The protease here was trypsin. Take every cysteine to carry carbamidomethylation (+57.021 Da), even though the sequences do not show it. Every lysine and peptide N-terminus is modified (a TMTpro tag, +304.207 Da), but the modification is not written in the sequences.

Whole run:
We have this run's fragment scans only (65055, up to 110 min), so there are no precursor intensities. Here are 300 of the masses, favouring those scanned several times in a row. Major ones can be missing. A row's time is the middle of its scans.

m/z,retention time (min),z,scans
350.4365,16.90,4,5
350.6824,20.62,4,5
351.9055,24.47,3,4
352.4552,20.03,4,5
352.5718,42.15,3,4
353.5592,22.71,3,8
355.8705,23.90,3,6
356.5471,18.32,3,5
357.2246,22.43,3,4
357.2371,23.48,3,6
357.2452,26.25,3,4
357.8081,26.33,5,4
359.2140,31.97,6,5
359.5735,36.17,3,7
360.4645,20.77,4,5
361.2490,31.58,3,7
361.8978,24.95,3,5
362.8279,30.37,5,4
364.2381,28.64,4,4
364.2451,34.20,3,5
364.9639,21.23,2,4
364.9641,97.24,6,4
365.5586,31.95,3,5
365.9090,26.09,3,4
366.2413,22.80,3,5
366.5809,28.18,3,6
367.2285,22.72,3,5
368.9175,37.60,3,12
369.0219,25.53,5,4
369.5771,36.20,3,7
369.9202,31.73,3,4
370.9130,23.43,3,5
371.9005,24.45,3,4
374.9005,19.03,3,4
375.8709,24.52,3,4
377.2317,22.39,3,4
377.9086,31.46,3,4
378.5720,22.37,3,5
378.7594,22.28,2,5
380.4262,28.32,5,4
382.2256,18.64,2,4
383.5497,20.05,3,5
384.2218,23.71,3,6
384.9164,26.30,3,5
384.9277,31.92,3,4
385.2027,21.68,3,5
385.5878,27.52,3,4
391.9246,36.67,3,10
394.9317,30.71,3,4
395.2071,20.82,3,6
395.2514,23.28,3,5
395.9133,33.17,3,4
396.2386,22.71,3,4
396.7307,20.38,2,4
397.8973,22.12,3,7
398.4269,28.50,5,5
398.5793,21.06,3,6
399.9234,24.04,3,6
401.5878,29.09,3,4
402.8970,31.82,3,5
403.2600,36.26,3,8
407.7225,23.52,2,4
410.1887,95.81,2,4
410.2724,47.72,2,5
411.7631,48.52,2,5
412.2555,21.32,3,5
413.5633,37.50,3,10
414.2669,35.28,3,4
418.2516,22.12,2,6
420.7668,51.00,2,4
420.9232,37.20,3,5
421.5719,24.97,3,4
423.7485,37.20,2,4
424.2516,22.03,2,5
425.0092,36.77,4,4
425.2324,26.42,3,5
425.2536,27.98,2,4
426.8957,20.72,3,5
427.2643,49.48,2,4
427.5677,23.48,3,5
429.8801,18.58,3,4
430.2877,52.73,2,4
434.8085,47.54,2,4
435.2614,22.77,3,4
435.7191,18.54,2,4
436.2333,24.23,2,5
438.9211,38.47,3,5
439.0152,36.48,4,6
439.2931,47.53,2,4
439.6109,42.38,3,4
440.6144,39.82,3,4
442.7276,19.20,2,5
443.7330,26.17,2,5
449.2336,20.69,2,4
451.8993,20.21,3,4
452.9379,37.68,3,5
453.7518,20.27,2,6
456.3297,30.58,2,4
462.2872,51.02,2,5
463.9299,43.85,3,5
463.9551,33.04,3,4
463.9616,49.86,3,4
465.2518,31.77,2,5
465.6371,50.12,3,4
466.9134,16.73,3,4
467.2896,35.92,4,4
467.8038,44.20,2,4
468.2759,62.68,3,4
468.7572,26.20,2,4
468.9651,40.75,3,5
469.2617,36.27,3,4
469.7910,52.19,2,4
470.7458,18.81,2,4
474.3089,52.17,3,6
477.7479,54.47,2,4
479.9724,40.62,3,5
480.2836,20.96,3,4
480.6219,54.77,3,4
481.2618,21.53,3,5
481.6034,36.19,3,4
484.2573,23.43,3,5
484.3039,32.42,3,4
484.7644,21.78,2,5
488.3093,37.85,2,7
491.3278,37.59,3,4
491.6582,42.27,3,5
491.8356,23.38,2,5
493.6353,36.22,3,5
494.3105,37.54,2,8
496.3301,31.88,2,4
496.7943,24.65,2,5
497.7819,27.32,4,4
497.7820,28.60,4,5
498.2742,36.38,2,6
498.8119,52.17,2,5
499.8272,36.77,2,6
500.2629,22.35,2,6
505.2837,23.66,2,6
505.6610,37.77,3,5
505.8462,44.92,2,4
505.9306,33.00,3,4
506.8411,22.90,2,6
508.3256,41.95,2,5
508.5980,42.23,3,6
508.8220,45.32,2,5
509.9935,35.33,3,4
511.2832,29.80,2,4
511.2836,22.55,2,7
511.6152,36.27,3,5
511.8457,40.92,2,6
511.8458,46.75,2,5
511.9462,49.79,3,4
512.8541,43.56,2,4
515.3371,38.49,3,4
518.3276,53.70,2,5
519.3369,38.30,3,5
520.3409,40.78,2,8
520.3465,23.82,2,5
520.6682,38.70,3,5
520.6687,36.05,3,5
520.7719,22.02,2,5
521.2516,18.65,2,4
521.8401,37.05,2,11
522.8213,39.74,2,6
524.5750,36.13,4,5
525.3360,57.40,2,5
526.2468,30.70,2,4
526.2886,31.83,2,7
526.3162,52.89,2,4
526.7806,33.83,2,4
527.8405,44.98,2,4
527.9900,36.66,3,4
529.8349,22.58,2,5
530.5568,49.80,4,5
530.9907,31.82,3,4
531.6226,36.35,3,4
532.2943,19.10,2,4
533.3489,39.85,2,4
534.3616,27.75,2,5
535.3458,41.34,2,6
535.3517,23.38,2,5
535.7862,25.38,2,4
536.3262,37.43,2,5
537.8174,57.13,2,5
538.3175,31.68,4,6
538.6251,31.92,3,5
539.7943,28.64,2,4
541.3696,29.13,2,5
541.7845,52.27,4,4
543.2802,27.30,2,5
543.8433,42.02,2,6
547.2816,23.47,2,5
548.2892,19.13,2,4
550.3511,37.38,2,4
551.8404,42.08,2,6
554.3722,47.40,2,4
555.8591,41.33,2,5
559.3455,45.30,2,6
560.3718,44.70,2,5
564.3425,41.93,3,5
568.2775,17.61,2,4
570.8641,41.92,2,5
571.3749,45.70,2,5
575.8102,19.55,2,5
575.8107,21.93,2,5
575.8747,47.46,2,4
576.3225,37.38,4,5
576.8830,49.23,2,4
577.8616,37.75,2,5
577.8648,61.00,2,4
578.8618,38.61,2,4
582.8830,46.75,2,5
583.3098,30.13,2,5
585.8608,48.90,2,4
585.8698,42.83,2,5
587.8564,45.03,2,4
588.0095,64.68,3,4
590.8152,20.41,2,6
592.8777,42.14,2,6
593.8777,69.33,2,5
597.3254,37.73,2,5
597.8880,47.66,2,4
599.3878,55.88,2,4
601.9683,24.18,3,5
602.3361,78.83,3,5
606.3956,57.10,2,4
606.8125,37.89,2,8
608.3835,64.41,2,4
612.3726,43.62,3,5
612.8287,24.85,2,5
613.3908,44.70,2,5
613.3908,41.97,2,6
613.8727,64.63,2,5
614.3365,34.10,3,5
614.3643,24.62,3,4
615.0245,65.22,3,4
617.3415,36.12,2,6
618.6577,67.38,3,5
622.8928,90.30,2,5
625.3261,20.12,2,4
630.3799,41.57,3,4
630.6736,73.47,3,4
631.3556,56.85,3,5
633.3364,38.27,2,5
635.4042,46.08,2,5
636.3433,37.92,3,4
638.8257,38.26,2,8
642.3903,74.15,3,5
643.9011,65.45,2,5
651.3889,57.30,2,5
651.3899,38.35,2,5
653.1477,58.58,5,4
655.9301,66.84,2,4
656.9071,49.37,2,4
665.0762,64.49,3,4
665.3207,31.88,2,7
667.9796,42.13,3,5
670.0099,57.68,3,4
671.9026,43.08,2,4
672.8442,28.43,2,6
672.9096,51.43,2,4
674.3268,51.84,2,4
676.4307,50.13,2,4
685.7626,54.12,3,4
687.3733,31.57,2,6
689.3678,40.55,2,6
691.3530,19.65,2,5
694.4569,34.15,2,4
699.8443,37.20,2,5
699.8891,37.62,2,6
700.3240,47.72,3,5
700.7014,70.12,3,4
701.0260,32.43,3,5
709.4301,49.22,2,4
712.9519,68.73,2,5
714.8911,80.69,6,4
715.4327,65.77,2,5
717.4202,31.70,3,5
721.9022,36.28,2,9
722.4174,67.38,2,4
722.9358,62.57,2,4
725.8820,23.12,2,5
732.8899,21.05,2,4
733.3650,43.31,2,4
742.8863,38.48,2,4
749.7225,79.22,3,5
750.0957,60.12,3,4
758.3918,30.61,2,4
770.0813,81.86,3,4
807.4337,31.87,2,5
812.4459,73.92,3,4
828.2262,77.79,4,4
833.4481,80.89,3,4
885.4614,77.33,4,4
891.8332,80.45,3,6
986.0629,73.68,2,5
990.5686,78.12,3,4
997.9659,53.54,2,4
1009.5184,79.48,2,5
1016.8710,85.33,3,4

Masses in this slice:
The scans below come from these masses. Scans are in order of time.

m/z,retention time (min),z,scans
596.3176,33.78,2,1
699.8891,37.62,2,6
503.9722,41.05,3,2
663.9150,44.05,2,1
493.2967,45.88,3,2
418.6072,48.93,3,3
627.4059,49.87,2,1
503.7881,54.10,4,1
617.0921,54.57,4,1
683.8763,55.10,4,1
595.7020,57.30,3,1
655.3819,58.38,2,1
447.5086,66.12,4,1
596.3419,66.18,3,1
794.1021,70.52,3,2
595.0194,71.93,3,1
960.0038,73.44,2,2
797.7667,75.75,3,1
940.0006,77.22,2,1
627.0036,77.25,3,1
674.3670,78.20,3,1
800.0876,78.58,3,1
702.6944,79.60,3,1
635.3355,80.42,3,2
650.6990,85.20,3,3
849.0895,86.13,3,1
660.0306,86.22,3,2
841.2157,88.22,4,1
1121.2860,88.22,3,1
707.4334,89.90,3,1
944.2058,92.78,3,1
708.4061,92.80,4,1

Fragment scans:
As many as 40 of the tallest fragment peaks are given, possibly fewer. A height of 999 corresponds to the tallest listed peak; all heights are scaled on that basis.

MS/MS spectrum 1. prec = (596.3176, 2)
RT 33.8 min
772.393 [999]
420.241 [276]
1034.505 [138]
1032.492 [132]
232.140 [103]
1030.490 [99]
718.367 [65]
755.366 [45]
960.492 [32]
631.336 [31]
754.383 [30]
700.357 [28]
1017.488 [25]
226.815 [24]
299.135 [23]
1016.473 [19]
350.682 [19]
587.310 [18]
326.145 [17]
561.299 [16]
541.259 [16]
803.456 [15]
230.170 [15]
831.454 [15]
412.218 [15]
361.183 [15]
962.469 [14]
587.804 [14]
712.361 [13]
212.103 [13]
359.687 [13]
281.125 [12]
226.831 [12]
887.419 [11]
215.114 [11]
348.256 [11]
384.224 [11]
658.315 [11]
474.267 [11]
Interpreted peaks: 232.140: y2; 361.183: y3; 474.267: y4; 561.299: y5; 772.393: y7; 420.241: b1; 631.336: b3; 718.367: b4; 831.454: b5; 960.492: b6; 215.114: y2-NH3; 658.315: y6-NH3; 754.383: y7-H2O; 755.366: y7-NH3; 700.357: b4-H2O; 803.456: a5; 587.310: precursor-H2O 2+; 587.804: precursor-NH3 2+; 212.103: int. PN; 281.125: int. PNS-H2O; 299.135: int. PNS; 412.218: int. PNSI; 541.259: int. PNSIE
Suggested sequence: DPNSIEGR
Confidence: 0.99
Other candidates: none in contention

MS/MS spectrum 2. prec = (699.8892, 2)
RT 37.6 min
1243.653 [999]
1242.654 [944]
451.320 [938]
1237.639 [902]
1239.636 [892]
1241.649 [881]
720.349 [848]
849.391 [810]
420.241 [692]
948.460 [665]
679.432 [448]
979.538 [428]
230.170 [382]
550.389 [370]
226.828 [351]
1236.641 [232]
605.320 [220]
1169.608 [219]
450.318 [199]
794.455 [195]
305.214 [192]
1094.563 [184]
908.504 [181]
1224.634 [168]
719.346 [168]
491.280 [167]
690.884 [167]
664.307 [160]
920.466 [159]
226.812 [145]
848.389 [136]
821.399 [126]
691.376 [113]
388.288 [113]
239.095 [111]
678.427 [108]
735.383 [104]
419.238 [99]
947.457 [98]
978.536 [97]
Interpreted peaks: 451.320: y1; 550.389: y2; 679.432: y3; 794.455: y4; 908.504: y5; 979.538: y6; 420.241: b1; 491.280: b2; 605.320: b3; 720.349: b4; 849.391: b5; 948.460: b6; 821.399: a5; 920.466: a6; 690.884: precursor-H2O 2+; 691.376: precursor-NH3 2+; 305.214: whole tag
Suggested sequence: DANDEVK
Confidence: 0.99
Other candidates: none in contention

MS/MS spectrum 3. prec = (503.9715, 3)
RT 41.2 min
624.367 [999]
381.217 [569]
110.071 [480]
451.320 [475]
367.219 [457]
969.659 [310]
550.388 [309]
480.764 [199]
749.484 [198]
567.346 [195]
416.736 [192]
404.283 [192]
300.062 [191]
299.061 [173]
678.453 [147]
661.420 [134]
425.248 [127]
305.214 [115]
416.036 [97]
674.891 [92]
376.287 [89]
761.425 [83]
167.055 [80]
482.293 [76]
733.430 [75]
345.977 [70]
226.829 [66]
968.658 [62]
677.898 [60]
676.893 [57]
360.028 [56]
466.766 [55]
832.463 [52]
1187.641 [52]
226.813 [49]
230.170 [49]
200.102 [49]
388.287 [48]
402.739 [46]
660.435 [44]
Interpreted peaks: 451.320: y1; 550.388: y2; 678.453: y3; 749.484: y4; 404.283: b1; 567.346: b2; 624.367: b3; 761.425: b4; 381.217: b4 2+; 832.463: b5; 416.736: b5 2+; 480.764: b6 2+; 660.435: y3-H2O; 661.420: y3-NH3; 376.287: a1; 733.430: a4; 200.102: int. AQ; 110.071: imm(H); 305.214: whole tag
Suggested sequence: VYGHAQVK
Confidence: 0.99
Other candidates: none in contention

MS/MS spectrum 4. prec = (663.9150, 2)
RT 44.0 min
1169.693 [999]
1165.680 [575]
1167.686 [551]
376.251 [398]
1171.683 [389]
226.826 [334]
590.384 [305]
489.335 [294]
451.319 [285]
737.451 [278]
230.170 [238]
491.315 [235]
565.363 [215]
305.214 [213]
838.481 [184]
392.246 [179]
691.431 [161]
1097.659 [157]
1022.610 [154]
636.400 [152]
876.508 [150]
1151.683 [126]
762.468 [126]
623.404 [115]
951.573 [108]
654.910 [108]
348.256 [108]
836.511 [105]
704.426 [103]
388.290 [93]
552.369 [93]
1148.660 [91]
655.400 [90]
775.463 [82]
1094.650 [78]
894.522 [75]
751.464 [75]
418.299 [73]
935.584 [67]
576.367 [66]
Interpreted peaks: 451.319: y1; 565.363: y2; 636.400: y3; 737.451: y4; 836.511: y5; 935.584: y6; 392.246: b1; 491.315: b2; 590.384: b3; 691.431: b4; 762.468: b5; 876.508: b6; 654.910: precursor-H2O 2+; 655.400: precursor-NH3 2+; 305.214: whole tag
Suggested sequence: SVVTANK
Confidence: 0.99
Other candidates: none in contention

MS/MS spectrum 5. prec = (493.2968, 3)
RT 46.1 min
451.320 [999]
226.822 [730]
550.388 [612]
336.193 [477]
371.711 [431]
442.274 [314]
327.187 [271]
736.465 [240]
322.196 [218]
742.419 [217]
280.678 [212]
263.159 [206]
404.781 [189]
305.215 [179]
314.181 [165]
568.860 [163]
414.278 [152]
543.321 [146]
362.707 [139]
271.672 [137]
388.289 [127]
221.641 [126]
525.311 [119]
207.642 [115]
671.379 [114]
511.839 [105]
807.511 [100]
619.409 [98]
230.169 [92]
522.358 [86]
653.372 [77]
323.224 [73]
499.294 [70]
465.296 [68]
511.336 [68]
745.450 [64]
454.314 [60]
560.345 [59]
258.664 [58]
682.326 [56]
Interpreted peaks: 451.320: y1; 550.388: y2; 736.465: y3; 807.511: y4; 442.274: b1; 221.641: b1 2+; 543.321: b2; 671.379: b3; 336.193: b3 2+; 742.419: b4; 371.711: b4 2+; 525.311: b2-H2O; 263.159: b2-H2O 2+; 653.372: b3-H2O; 327.187: b3-H2O 2+; 362.707: b4-H2O 2+; 414.278: a1; 305.215: whole tag
Suggested sequence: HTQAWVK
Confidence: 0.99
Other candidates: none in contention

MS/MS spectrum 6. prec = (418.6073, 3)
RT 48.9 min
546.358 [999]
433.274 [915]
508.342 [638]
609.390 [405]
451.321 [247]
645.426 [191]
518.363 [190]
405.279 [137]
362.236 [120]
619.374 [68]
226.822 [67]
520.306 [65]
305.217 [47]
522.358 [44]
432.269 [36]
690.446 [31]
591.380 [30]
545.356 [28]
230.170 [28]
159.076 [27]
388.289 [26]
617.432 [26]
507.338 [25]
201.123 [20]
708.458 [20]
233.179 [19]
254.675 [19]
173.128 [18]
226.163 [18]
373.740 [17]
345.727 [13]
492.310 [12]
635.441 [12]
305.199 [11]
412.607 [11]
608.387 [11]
Interpreted peaks: 451.321: y1; 226.163: y1 2+; 508.342: y2; 254.675: y2 2+; 609.390: y3; 305.199: y3 2+; 708.458: y4; 362.236: b1; 433.274: b2; 546.358: b3; 645.426: b4; 591.380: y3-H2O; 690.446: y4-H2O; 345.727: y4-H2O 2+; 405.279: a2; 518.363: a3; 617.432: a4; 412.607: precursor-H2O 3+; 159.076: int. TG; 173.128: int. VT-CO; 201.123: int. VT; 305.217: whole tag
Suggested sequence: GAIVTGK
Confidence: 0.99
Other candidates: none in contention

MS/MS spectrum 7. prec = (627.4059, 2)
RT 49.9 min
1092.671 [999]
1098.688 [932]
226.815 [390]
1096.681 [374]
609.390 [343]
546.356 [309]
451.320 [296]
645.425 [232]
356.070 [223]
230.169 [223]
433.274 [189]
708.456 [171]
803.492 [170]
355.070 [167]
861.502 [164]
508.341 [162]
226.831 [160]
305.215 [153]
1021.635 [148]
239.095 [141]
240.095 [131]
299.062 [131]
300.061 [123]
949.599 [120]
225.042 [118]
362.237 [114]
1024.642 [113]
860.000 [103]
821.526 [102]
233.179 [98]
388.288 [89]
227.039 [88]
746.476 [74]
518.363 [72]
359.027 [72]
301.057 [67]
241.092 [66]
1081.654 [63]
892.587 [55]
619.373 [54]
Same neutral mass as scan 6, in a different charge state. Recurring here: scan 6's b1, b2, b3, b4, y1, y2, y3 and y4.
Interpreted peaks: 451.320: y1; 508.341: y2; 609.390: y3; 708.456: y4; 892.587: y6; 362.237: b1; 433.274: b2; 546.356: b3; 645.425: b4; 746.476: b5; 803.492: b6; 518.363: a3; 305.215: whole tag
Suggested sequence: GAIVTGK
Confidence: 0.99
Other candidates: none in contention

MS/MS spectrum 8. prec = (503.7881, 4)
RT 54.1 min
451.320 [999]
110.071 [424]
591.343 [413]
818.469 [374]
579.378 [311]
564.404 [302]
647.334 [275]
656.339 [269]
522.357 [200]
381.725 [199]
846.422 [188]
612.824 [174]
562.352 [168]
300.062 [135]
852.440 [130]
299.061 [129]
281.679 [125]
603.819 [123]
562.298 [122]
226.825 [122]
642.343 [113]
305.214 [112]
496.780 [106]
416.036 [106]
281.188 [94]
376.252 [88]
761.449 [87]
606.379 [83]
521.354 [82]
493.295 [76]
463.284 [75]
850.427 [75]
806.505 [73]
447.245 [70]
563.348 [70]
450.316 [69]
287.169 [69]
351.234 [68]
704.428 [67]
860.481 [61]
Interpreted peaks: 451.320: y1; 564.404: y2; 351.234: y3 2+; 381.725: b4 2+; 447.245: b5 2+; 496.780: b6 2+; 562.298: b7 2+; 612.824: b8 2+; 656.339: b9 2+; 603.819: b8-H2O 2+; 647.334: b9-H2O 2+; 110.071: imm(H); 305.214: whole tag
Suggested sequence: SRVDMVMTSHIK
Confidence: 0.80
Other candidates: ARVDM[Oxidation]VMTSHIK (0.10)
Probably mixed in: ASQLGGLQK/3 at m/z 503.98, with 463.284: b2; 579.378: y2; 591.343: b3; 704.428: b4; 761.449: b5; 806.505: y5; 818.469: b6

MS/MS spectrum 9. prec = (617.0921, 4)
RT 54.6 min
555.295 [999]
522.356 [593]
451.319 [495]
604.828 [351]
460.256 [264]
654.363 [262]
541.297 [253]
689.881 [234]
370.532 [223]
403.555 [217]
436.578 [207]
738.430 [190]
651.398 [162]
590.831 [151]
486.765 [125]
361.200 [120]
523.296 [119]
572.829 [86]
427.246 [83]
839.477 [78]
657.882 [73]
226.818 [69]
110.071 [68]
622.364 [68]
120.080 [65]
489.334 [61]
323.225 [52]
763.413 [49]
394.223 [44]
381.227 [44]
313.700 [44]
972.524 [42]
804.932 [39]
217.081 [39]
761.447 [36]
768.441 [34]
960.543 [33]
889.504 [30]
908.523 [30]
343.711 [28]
Interpreted peaks: 451.319: y1; 522.356: y2; 651.398: y3; 738.430: y4; 839.477: y5; 541.297: y13 3+; 489.334: b2; 313.700: b3 2+; 972.524: b7; 486.765: b7 2+; 555.295: b8 2+; 370.532: b8 3+; 604.828: b9 2+; 403.555: b9 3+; 654.363: b10 2+; 436.578: b10 3+; 689.881: b11 2+; 460.256: b11 3+; 763.413: b12 2+; 908.523: b7-CH4SO; 804.932: b13-H2O 2+; 217.081: int. SE; 110.071: imm(H); 120.080: imm(F)
Suggested sequence: LAHAM[Oxidation]GAHVVAFTTSEAK
Confidence: 0.99
Other candidates: none in contention

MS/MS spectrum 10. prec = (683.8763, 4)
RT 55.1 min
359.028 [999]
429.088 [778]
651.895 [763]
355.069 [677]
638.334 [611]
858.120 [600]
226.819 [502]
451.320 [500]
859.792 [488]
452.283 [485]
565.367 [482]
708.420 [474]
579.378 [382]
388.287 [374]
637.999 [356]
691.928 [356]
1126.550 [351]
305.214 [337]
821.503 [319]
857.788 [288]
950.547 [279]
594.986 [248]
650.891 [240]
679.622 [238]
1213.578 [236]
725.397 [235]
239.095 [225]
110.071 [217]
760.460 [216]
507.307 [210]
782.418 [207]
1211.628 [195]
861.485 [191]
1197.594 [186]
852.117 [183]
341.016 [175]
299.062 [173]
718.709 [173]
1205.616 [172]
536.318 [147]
Interpreted peaks: 451.320: y1; 579.378: y2; 708.420: y3; 821.503: y4; 950.547: y5; 691.928: y6 2+; 760.460: y7 2+; 507.307: y7 3+; 536.318: y8 3+; 861.485: y9 2+; 452.283: b1; 565.367: b2; 725.397: b3; 782.418: b4; 1126.550: b7; 1213.578: b8; 594.986: b10 3+; 637.999: b11 3+; 718.709: b13 3+; 679.622: precursor-NH3 4+; 110.071: imm(H); 305.214: whole tag; 638.334: b11 3+ iso1
Suggested sequence: FICGTQDSHKELEQK
Confidence: 0.99
Other candidates: none in contention

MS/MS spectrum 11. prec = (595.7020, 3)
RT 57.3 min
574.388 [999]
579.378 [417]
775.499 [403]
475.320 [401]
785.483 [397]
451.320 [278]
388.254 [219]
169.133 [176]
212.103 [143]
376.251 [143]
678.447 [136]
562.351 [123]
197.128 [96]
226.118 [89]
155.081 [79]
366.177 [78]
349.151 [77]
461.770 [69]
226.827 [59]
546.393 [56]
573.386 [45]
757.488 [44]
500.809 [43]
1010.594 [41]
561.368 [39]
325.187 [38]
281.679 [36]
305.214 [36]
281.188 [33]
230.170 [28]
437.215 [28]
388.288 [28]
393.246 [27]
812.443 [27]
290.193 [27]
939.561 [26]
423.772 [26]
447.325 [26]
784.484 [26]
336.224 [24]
Interpreted peaks: 451.320: y1; 579.378: y2; 290.193: y2 2+; 678.447: y3; 775.499: y4; 388.254: y4 2+; 423.772: y5 2+; 500.809: y7 2+; 376.251: b1; 475.320: b2; 574.388: b3; 785.483: b5; 939.561: b7; 1010.594: b8; 561.368: y2-H2O; 562.351: y2-NH3; 281.679: y2-NH3 2+; 757.488: y4-H2O; 447.325: a2; 546.393: a3; 155.081: int. PG; 169.133: int. VP-CO; 197.128: int. VP; 212.103: int. PN; 226.118: int. PGA; 325.187: int. PVQ; 366.177: int. PNPG; 437.215: int. PNPGA; 305.214: whole tag
Suggested sequence: AVVPNPGAPVQK
Confidence: 0.99
Other candidates: none in contention

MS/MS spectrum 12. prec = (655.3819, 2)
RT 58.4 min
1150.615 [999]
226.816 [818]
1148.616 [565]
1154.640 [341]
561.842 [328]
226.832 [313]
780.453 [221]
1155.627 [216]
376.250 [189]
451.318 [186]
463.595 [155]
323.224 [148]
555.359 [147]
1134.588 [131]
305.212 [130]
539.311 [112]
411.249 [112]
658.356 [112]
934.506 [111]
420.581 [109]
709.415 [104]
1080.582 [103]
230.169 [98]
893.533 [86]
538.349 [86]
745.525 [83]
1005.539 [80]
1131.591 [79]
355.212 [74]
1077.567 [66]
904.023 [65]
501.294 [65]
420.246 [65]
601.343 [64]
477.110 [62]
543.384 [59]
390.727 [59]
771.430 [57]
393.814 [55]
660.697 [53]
Interpreted peaks: 601.343: y5; 658.356: y6; 934.506: y8; 376.250: b1; 539.311: b2; 709.415: b4; 780.453: b5; 893.533: b6; 305.212: whole tag
Suggested sequence: AYLGALQNR
Confidence: 0.90
Other candidates: none in contention

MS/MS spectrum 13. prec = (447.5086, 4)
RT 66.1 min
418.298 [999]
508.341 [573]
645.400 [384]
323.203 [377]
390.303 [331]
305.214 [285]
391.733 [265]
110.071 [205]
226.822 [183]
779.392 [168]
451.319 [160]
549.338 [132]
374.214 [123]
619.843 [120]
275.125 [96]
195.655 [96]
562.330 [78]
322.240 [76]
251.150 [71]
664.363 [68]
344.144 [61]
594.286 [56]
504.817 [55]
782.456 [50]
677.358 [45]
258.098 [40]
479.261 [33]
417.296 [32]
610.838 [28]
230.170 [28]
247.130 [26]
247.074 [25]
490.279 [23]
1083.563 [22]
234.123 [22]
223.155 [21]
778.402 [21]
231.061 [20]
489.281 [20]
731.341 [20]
Interpreted peaks: 451.319: y1; 508.341: y2; 645.400: y3; 323.203: y3 2+; 782.456: y4; 391.733: y4 2+; 504.817: y6 2+; 562.330: y7 2+; 619.843: y8 2+; 418.298: b1; 549.338: b2; 664.363: b3; 779.392: b4; 610.838: y8-H2O 2+; 390.303: a1; 223.155: int. IH-CO; 231.061: int. DD; 247.074: int. MD; 247.130: int. HH-CO; 251.150: int. IH; 275.125: int. HH; 344.144: int. DDL; 479.261: int. DLIH; 110.071: imm(H); 305.214: whole tag
Suggested sequence: IMDDLIHHGK
Confidence: 0.99
Other candidates: none in contention

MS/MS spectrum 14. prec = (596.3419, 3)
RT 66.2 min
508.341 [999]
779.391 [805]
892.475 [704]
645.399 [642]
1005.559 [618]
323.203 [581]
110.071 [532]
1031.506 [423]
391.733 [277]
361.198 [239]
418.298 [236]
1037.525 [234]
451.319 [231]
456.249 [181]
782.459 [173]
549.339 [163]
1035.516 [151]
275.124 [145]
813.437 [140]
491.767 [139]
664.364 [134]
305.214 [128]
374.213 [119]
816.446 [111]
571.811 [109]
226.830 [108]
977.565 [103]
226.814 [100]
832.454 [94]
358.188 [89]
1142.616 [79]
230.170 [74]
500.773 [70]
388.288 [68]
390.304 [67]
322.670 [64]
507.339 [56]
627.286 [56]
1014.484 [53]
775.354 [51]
Same neutral mass as scan 13, in a different charge state and at about the same time. The peaks in common include that scan's b3, b4, y1, y2, y3, y3 2+, y4 and y4 2+.
Interpreted peaks: 451.319: y1; 508.341: y2; 645.399: y3; 323.203: y3 2+; 782.459: y4; 391.733: y4 2+; 418.298: b1; 549.339: b2; 664.364: b3; 779.391: b4; 892.475: b5; 1005.559: b6; 1142.616: b7; 571.811: b7 2+; 390.304: a1; 977.565: a6; 275.124: int. HH; 110.071: imm(H); 305.214: whole tag
Suggested sequence: IMDDLIHHGK
Confidence: 0.99
Other candidates: none in contention

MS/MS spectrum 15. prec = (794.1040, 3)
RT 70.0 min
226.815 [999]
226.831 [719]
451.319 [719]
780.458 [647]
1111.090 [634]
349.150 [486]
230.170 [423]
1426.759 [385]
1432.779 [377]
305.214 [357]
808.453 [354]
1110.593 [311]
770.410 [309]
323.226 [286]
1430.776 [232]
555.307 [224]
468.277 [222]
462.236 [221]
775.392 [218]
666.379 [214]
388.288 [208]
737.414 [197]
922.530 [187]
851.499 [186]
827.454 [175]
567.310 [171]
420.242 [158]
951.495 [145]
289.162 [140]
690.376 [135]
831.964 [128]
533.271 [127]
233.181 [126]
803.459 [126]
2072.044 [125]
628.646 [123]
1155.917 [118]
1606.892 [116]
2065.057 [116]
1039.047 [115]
Interpreted peaks: 451.319: y1; 803.459: y8 2+; 831.964: y9 2+; 468.277: b1; 555.307: b2; 775.392: b4; 690.376: a3; 305.214: whole tag
Suggested sequence: YSYGPSFDEFKK
Confidence: 0.90
Other candidates: none in contention

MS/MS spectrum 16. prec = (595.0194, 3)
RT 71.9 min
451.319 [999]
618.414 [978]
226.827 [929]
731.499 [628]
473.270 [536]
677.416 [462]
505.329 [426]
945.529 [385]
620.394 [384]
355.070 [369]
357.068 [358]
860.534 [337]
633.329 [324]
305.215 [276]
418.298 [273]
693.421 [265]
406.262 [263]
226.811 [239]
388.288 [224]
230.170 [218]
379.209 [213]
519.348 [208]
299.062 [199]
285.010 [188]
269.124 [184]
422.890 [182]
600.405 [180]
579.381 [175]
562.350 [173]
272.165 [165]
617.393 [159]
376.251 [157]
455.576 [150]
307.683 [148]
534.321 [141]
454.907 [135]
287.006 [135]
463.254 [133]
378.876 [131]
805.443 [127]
Interpreted peaks: 451.319: y1; 579.381: y2; 693.421: y3; 418.298: b1; 505.329: b2; 618.414: b3; 731.499: b4; 860.534: b5; 562.350: y2-NH3; 805.443: y4-NH3; 600.405: b3-H2O; 305.215: whole tag
Suggested sequence: LSLLETENQK
Confidence: 0.99
Other candidates: none in contention

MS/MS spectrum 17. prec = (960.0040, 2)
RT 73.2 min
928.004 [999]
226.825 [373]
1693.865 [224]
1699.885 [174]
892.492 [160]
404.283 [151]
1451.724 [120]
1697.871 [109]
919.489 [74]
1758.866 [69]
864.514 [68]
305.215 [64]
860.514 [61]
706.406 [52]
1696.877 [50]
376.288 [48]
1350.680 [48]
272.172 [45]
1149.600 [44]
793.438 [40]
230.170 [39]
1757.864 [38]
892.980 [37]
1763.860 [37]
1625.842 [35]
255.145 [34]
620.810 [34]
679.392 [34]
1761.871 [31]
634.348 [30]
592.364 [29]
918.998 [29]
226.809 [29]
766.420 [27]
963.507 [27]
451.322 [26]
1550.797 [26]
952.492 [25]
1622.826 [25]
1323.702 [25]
Interpreted peaks: 272.172: y2; 679.392: y5; 766.420: y6; 404.283: b1; 592.364: b3; 706.406: b4; 793.438: b5; 255.145: y2-NH3; 963.507: y8-CH4SO; 1149.600: y10-CH4SO; 1350.680: y12-CH4SO; 1451.724: y13-CH4SO; 376.288: a1; 928.004: precursor-CH4SO 2+; 305.215: whole tag
Suggested sequence: VTSNSVM[Oxidation]NSFFIPR
Confidence: 0.99
Other candidates: none in contention

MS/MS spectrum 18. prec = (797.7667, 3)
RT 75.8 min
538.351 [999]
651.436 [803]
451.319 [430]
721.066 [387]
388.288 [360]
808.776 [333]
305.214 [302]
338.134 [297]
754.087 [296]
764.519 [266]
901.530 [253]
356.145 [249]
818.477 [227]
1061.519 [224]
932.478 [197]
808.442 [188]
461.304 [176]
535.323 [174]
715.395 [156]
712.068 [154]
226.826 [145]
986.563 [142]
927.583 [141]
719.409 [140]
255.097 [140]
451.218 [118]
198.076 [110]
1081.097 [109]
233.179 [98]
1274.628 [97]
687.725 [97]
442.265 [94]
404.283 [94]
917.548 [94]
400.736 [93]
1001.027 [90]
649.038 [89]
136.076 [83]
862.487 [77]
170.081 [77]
Interpreted peaks: 932.478: y9; 1061.519: y10; 1274.628: y12; 404.283: b1; 535.323: b2; 719.409: b4; 818.477: b5; 917.548: b6; 986.563: b7-H2O; 305.214: whole tag
Suggested sequence: VMPSVVSINVEGSTTVNTPR
Confidence: 0.90
Other candidates: none in contention

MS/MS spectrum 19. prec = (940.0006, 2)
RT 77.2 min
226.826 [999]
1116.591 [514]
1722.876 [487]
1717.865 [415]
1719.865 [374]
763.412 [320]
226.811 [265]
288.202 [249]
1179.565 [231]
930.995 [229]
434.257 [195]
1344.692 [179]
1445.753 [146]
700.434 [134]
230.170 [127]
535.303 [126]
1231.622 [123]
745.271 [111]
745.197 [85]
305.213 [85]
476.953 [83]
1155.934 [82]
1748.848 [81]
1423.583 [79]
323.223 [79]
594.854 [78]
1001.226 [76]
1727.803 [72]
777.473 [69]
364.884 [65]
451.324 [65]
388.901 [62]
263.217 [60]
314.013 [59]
Interpreted peaks: 288.202: y2; 700.434: y6; 1116.591: y10; 1231.622: y11; 1344.692: y12; 1445.753: y13; 434.257: b1; 535.303: b2; 763.412: b4; 1179.565: b8; 930.995: precursor-H2O 2+; 305.213: whole tag
Suggested sequence: ETIDASEELVAEIR
Confidence: 0.90
Other candidates: none in contention

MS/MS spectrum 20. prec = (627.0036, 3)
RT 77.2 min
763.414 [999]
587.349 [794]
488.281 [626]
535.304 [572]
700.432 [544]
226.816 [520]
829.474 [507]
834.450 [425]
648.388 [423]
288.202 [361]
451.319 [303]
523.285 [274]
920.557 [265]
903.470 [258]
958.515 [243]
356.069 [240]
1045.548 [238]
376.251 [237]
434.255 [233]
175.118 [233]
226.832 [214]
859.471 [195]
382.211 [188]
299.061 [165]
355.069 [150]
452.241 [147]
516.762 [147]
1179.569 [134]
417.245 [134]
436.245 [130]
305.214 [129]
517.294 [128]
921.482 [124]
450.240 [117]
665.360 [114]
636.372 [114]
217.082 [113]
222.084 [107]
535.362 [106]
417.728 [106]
Same neutral mass as scan 19, at another charge and at about the same time. Recurring here: that scan's b1, b2, b4, b8, y2 and y6.
Interpreted peaks: 175.118: y1; 288.202: y2; 417.245: y3; 488.281: y4; 587.349: y5; 700.432: y6; 829.474: y7; 958.515: y8; 1045.548: y9; 434.255: b1; 535.304: b2; 648.388: b3; 763.414: b4; 834.450: b5; 921.482: b6; 1179.569: b8; 517.294: b2-H2O; 903.470: b6-H2O; 217.082: int. SE; 305.214: whole tag
Suggested sequence: ETIDASEELVAEIR
Confidence: 0.99
Other candidates: none in contention

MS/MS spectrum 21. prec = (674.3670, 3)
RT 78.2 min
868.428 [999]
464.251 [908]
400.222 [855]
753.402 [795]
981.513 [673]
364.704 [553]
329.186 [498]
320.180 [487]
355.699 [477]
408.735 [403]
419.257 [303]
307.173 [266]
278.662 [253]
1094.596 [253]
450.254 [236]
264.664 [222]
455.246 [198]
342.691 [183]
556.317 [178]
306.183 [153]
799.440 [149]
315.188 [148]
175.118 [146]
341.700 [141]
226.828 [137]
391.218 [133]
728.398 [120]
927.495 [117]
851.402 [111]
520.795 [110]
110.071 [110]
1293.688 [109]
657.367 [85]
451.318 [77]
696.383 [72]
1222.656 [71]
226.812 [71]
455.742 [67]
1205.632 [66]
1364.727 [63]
Interpreted peaks: 175.118: y1; 696.383: y5; 753.402: y6; 868.428: y7; 981.513: y8; 1094.596: y9; 1222.656: y10; 1293.688: y11; 1364.727: y12; 419.257: b1; 556.317: b2; 278.662: b2 2+; 657.367: b3; 329.186: b3 2+; 728.398: b4; 364.704: b4 2+; 799.440: b5; 400.222: b5 2+; 927.495: b6; 464.251: b6 2+; 520.795: b7 2+; 851.402: y7-NH3; 1205.632: y10-NH3; 320.180: b3-H2O 2+; 355.699: b4-H2O 2+; 391.218: b5-H2O 2+; 455.246: b6-H2O 2+; 455.742: b6-NH3 2+; 110.071: imm(H)
Suggested sequence: NHTAAQLIN[Deamidated]GFNFLR
Confidence: 0.99
Other candidates: none in contention

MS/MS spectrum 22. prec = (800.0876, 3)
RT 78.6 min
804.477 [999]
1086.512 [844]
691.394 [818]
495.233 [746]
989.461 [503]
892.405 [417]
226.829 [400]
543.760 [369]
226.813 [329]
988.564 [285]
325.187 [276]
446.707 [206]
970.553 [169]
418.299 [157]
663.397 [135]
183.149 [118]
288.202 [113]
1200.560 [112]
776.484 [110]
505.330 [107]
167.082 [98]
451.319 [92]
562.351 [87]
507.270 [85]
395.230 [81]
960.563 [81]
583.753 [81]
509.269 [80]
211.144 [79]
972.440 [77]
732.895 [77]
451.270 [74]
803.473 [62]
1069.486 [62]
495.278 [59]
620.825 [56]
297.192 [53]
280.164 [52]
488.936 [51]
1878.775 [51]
Interpreted peaks: 507.270: y4; 892.405: y8; 446.707: y8 2+; 989.461: y9; 495.233: y9 2+; 1086.512: y10; 543.760: y10 2+; 1200.560: y11; 418.299: b1; 505.330: b2; 562.351: b3; 691.394: b4; 804.477: b5; 988.564: b7; 972.440: y9-NH3; 1069.486: y10-NH3; 970.553: b7-H2O; 663.397: a4; 776.484: a5; 960.563: a7; 183.149: int. LP-CO; 211.144: int. LP; 325.187: int. PLN; 395.230: int. LPSP; 509.269: int. PSPLN
Suggested sequence: LSGELPSPLNPPPGCAFNAR
Confidence: 0.99
Other candidates: none in contention

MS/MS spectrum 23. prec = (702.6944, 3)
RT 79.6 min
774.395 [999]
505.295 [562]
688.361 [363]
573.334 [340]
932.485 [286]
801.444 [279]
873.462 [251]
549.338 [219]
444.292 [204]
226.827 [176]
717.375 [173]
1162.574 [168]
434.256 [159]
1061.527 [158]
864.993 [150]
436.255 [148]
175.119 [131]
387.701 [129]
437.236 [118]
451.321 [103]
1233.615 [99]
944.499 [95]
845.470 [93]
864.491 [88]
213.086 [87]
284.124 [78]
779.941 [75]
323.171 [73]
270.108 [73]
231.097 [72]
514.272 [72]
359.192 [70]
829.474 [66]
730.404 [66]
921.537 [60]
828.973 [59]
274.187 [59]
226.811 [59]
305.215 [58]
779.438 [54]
Interpreted peaks: 175.119: y1; 274.187: y2; 444.292: y4; 573.334: y5; 688.361: y6; 801.444: y7; 932.485: y8; 1061.527: y9; 1162.574: y10; 1233.615: y11; 434.256: b1; 505.295: b2; 717.375: b4; 774.395: b5; 873.462: b6; 944.499: b7; 845.470: a6; 213.086: int. PD; 231.097: int. TE; 270.108: int. PDG; 284.124: int. APD; 305.215: whole tag
Suggested sequence: EAPDGVATEMLDEGLVR
Confidence: 0.99
Other candidates: none in contention

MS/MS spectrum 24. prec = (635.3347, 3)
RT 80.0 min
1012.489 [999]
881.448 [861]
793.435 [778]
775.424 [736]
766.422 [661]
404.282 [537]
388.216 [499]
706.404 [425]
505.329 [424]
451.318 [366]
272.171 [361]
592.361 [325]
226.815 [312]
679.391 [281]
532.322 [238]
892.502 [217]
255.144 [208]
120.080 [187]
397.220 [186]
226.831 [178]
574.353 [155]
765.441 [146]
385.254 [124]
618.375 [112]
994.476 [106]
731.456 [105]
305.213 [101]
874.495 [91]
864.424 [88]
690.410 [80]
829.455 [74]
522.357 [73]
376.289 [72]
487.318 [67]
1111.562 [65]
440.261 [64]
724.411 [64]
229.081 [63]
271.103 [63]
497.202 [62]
Relative to scan 17, the neutral mass is about 15.01 Da lighter. Shared peaks include that scan's b1, b3, b4, b5, y2, y5 and y6.
Interpreted peaks: 272.171: y2; 385.254: y3; 532.322: y4; 679.391: y5; 766.422: y6; 881.448: y7; 1012.489: y8; 1111.562: y9; 404.282: b1; 505.329: b2; 592.361: b3; 706.404: b4; 793.435: b5; 892.502: b6; 255.144: y2-NH3; 864.424: y7-NH3; 994.476: y8-H2O; 487.318: b2-H2O; 574.353: b3-H2O; 775.424: b5-H2O; 874.495: b6-H2O; 376.289: a1; 765.441: a5; 497.202: int. N[Deamidated]SFF; 120.080: imm(F); 305.213: whole tag
Suggested sequence: VTSNSVMN[Deamidated]SFFIPR
Confidence: 0.99
Other candidates: none in contention

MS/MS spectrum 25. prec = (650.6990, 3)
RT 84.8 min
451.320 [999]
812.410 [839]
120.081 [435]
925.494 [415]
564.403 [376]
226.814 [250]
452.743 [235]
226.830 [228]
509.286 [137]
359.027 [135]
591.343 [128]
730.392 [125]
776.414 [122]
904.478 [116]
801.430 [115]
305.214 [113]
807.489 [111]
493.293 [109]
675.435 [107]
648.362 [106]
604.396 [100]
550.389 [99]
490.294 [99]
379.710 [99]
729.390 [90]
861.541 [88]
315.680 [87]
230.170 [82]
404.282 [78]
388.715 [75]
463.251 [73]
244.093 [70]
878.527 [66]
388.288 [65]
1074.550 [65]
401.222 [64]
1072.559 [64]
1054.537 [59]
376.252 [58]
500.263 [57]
Interpreted peaks: 451.320: y1; 564.403: y2; 807.489: y4; 878.527: y5; 493.293: b2; 812.410: b5; 925.494: b6; 1072.559: b7; 675.435: y3-NH3; 244.093: int. DQ; 120.081: imm(F); 305.214: whole tag
Suggested sequence: STFGDLFADQLK
Confidence: 0.99
Other candidates: none in contention

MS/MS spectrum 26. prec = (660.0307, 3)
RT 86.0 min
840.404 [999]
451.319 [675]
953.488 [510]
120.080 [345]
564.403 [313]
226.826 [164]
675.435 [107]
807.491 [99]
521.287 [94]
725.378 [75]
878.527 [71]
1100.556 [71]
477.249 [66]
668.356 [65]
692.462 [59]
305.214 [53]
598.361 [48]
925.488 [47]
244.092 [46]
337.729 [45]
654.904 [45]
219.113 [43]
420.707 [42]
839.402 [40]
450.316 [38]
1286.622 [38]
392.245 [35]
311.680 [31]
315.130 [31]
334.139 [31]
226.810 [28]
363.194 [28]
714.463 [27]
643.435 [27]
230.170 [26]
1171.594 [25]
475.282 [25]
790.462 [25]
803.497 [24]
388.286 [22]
Relative to scan 25, this peptide measures about 28.00 Da heavier. Shared peaks include scan 25's y1, y2, y4 and y5. Moved by the same mass: scan 25's b2 to 521.287, b5 to 840.404, b6 to 953.488, b7 to 1100.556.
Interpreted peaks: 451.319: y1; 564.403: y2; 692.462: y3; 807.491: y4; 878.527: y5; 392.245: b1; 521.287: b2; 668.356: b3; 725.378: b4; 840.404: b5; 953.488: b6; 1100.556: b7; 1171.594: b8; 1286.622: b9; 675.435: y3-NH3; 790.462: y4-NH3; 925.488: a6; 219.113: int. FA; 244.092: int. DQ; 315.130: int. ADQ; 334.139: int. T[Formyl]FG; 120.080: imm(F); 305.214: whole tag
Suggested sequence: ST[Formyl]FGDLFADQLK
Confidence: 0.80
Other candidates: S[Formyl]TFGDLFADQLK (0.05)

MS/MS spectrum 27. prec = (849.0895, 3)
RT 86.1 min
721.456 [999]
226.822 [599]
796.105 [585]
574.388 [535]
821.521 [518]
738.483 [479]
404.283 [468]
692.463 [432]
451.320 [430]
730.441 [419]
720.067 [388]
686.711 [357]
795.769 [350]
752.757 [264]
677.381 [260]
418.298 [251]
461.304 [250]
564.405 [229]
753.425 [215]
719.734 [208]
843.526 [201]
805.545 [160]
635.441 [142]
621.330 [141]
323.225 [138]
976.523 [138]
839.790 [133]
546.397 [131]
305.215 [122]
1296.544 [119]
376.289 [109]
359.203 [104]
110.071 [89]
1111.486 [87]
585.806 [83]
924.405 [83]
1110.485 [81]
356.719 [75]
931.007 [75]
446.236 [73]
Interpreted peaks: 359.203: y3; 446.236: y4; 924.405: y8; 1110.485: y9; 1296.544: y11; 418.298: b1; 730.441: b4; 843.526: b5; 305.215: whole tag; 1111.486: y9 iso1
Suggested sequence: LPTNIFGTTGEWEDYASPSR
Confidence: 0.90
Other candidates: none in contention

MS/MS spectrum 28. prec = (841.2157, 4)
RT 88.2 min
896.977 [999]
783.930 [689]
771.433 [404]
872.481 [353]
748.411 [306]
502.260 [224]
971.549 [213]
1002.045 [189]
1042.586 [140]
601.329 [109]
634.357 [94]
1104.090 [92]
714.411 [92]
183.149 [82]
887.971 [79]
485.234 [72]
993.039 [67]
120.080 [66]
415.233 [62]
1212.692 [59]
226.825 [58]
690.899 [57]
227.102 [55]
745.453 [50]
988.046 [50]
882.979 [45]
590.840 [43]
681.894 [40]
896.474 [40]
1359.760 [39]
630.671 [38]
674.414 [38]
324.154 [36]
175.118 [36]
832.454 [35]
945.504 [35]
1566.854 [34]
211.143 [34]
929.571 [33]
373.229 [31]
Interpreted peaks: 175.118: y1; 502.260: y4; 601.329: y5; 714.411: y6; 771.433: y7; 872.481: y8; 971.549: y9; 1042.586: y10; 1212.692: y12; 1359.760: y13; 674.414: b4; 745.453: b5; 929.571: b7; 590.840: b10 2+; 634.357: b11 2+; 690.899: b12 2+; 748.411: b13 2+; 1566.854: b14; 783.930: b14 2+; 832.454: b15 2+; 896.977: b16 2+; 945.504: b17 2+; 1002.045: b18 2+; 1104.090: b20 2+; 485.234: y4-NH3; 681.894: b12-H2O 2+; 887.971: b16-H2O 2+; 993.039: b18-H2O 2+; 183.149: int. PI-CO; 211.143: int. PI; 227.102: int. PE; 324.154: int. PEP; 415.233: int. PIFG; 120.080: imm(F)
Suggested sequence: QAGIALAGGHSIDAPEPIFGLAVTGIVPTER
Confidence: 0.99
Other candidates: none in contention

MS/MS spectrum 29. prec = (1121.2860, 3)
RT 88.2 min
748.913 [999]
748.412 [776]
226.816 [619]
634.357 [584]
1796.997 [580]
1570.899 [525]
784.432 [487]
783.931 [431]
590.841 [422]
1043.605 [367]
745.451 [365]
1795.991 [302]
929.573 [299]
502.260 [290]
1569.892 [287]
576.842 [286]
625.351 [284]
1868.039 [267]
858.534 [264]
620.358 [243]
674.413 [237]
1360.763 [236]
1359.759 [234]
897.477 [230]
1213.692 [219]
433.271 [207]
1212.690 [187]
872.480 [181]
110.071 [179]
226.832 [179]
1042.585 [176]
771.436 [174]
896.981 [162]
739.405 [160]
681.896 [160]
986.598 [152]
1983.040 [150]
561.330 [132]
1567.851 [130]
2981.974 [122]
The same neutral mass as scan 28, at another charge and at about the same time. The peaks in common include that scan's b14 2+, b16 2+, y4, y7, y8, y10, y12 and y13.
Interpreted peaks: 502.260: y4; 771.436: y7; 872.480: y8; 1042.585: y10; 1212.690: y12; 1359.759: y13; 1569.892: y15; 1795.991: y17; 433.271: b1; 561.330: b3; 674.413: b4; 745.451: b5; 858.534: b6; 929.573: b7; 986.598: b8; 1043.605: b9; 590.841: b10 2+; 634.357: b11 2+; 748.412: b13 2+; 783.931: b14 2+; 896.981: b16 2+; 625.351: b11-H2O 2+; 681.896: b12-H2O 2+; 739.405: b13-H2O 2+; 110.071: imm(H); 748.913: b13 2+ iso1; 784.432: b14 2+ iso1; 897.477: b16 2+ iso1; 1213.692: y12 iso1; 1360.763: y13 iso1; 1570.899: y15 iso1; 1796.997: y17 iso1
Suggested sequence: QAGIALAGGHSIDAPEPIFGLAVTGIVPTER
Confidence: 0.99
Other candidates: none in contention

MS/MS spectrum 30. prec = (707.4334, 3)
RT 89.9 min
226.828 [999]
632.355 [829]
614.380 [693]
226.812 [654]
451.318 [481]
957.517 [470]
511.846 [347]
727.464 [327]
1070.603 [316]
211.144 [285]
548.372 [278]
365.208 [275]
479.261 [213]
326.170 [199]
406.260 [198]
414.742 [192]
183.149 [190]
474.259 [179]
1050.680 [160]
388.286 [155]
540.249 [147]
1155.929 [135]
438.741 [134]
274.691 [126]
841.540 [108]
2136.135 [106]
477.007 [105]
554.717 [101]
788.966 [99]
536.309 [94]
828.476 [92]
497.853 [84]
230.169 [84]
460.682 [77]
Interpreted peaks: 451.318: y1; 614.380: y2; 727.464: y3; 1050.680: y6; 406.260: b1; 632.355: b3; 828.476: b5; 957.517: b6; 1070.603: b7; 326.170: int. EPV; 536.309: int. PVELP
Suggested sequence: TPEPVELPLILYK
Confidence: 0.99
Other candidates: none in contention

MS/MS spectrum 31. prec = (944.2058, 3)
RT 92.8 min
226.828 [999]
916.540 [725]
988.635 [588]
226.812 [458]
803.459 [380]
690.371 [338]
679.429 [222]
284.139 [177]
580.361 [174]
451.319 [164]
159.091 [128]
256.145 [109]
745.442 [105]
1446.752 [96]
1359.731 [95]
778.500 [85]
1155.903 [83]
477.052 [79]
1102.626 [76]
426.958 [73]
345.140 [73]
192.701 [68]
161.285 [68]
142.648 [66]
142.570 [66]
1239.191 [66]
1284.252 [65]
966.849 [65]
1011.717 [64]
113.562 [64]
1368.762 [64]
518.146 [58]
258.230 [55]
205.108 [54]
Interpreted peaks: 451.319: y1; 580.361: y2; 679.429: y3; 778.500: y4; 988.635: y6; 690.371: b4; 803.459: b5; 916.540: b6; 1102.626: b7; 1359.731: b9; 1446.752: b10; 256.145: int. PW-CO; 284.139: int. PW; 345.140: int. QES; 159.091: imm(W)
Suggested sequence: AAQDIIWQESPWIPLVVEK
Confidence: 0.99
Other candidates: none in contention

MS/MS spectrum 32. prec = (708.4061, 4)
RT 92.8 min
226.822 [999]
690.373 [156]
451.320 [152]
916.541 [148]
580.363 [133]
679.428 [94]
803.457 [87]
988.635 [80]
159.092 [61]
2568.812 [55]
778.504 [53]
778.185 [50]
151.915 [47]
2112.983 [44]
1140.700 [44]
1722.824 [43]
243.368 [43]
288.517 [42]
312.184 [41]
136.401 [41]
The same neutral mass as scan 31, at another charge and at about the same time. The peaks in common include scan 31's b4, b5, b6, y1, y2, y3, y4 and y6.
Interpreted peaks: 451.320: y1; 580.363: y2; 679.428: y3; 778.504: y4; 988.635: y6; 690.373: b4; 803.457: b5; 916.541: b6; 159.092: imm(W)
Suggested sequence: AAQDIIWQESPWIPLVVEK
Confidence: 0.90
Other candidates: none in contention

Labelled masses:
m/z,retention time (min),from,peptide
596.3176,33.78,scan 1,DPNSIEGR
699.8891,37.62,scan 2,DANDEVK
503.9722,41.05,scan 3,VYGHAQVK
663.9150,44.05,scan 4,SVVTANK
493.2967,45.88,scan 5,HTQAWVK
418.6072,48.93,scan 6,GAIVTGK
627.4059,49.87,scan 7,GAIVTGK
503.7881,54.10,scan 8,SRVDMVMTSHIK (uncertain)
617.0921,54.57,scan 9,LAHAM[Oxidation]GAHVVAFTTSEAK
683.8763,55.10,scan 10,FICGTQDSHKELEQK
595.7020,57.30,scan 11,AVVPNPGAPVQK
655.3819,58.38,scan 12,AYLGALQNR
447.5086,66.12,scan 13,IMDDLIHHGK
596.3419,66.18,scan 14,IMDDLIHHGK
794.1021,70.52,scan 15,YSYGPSFDEFKK
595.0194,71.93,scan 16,LSLLETENQK
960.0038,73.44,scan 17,VTSNSVM[Oxidation]NSFFIPR
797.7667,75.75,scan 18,VMPSVVSINVEGSTTVNTPR
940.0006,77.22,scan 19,ETIDASEELVAEIR
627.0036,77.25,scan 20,ETIDASEELVAEIR
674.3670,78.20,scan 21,NHTAAQLIN[Deamidated]GFNFLR
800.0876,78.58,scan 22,LSGELPSPLNPPPGCAFNAR
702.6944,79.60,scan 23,EAPDGVATEMLDEGLVR
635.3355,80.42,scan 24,VTSNSVMN[Deamidated]SFFIPR
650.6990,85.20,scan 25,STFGDLFADQLK
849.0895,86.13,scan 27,LPTNIFGTTGEWEDYASPSR
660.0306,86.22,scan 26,ST[Formyl]FGDLFADQLK (site uncertain)
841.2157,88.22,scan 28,QAGIALAGGHSIDAPEPIFGLAVTGIVPTER
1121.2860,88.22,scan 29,QAGIALAGGHSIDAPEPIFGLAVTGIVPTER
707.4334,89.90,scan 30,TPEPVELPLILYK
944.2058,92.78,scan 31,AAQDIIWQESPWIPLVVEK
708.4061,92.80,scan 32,AAQDIIWQESPWIPLVVEK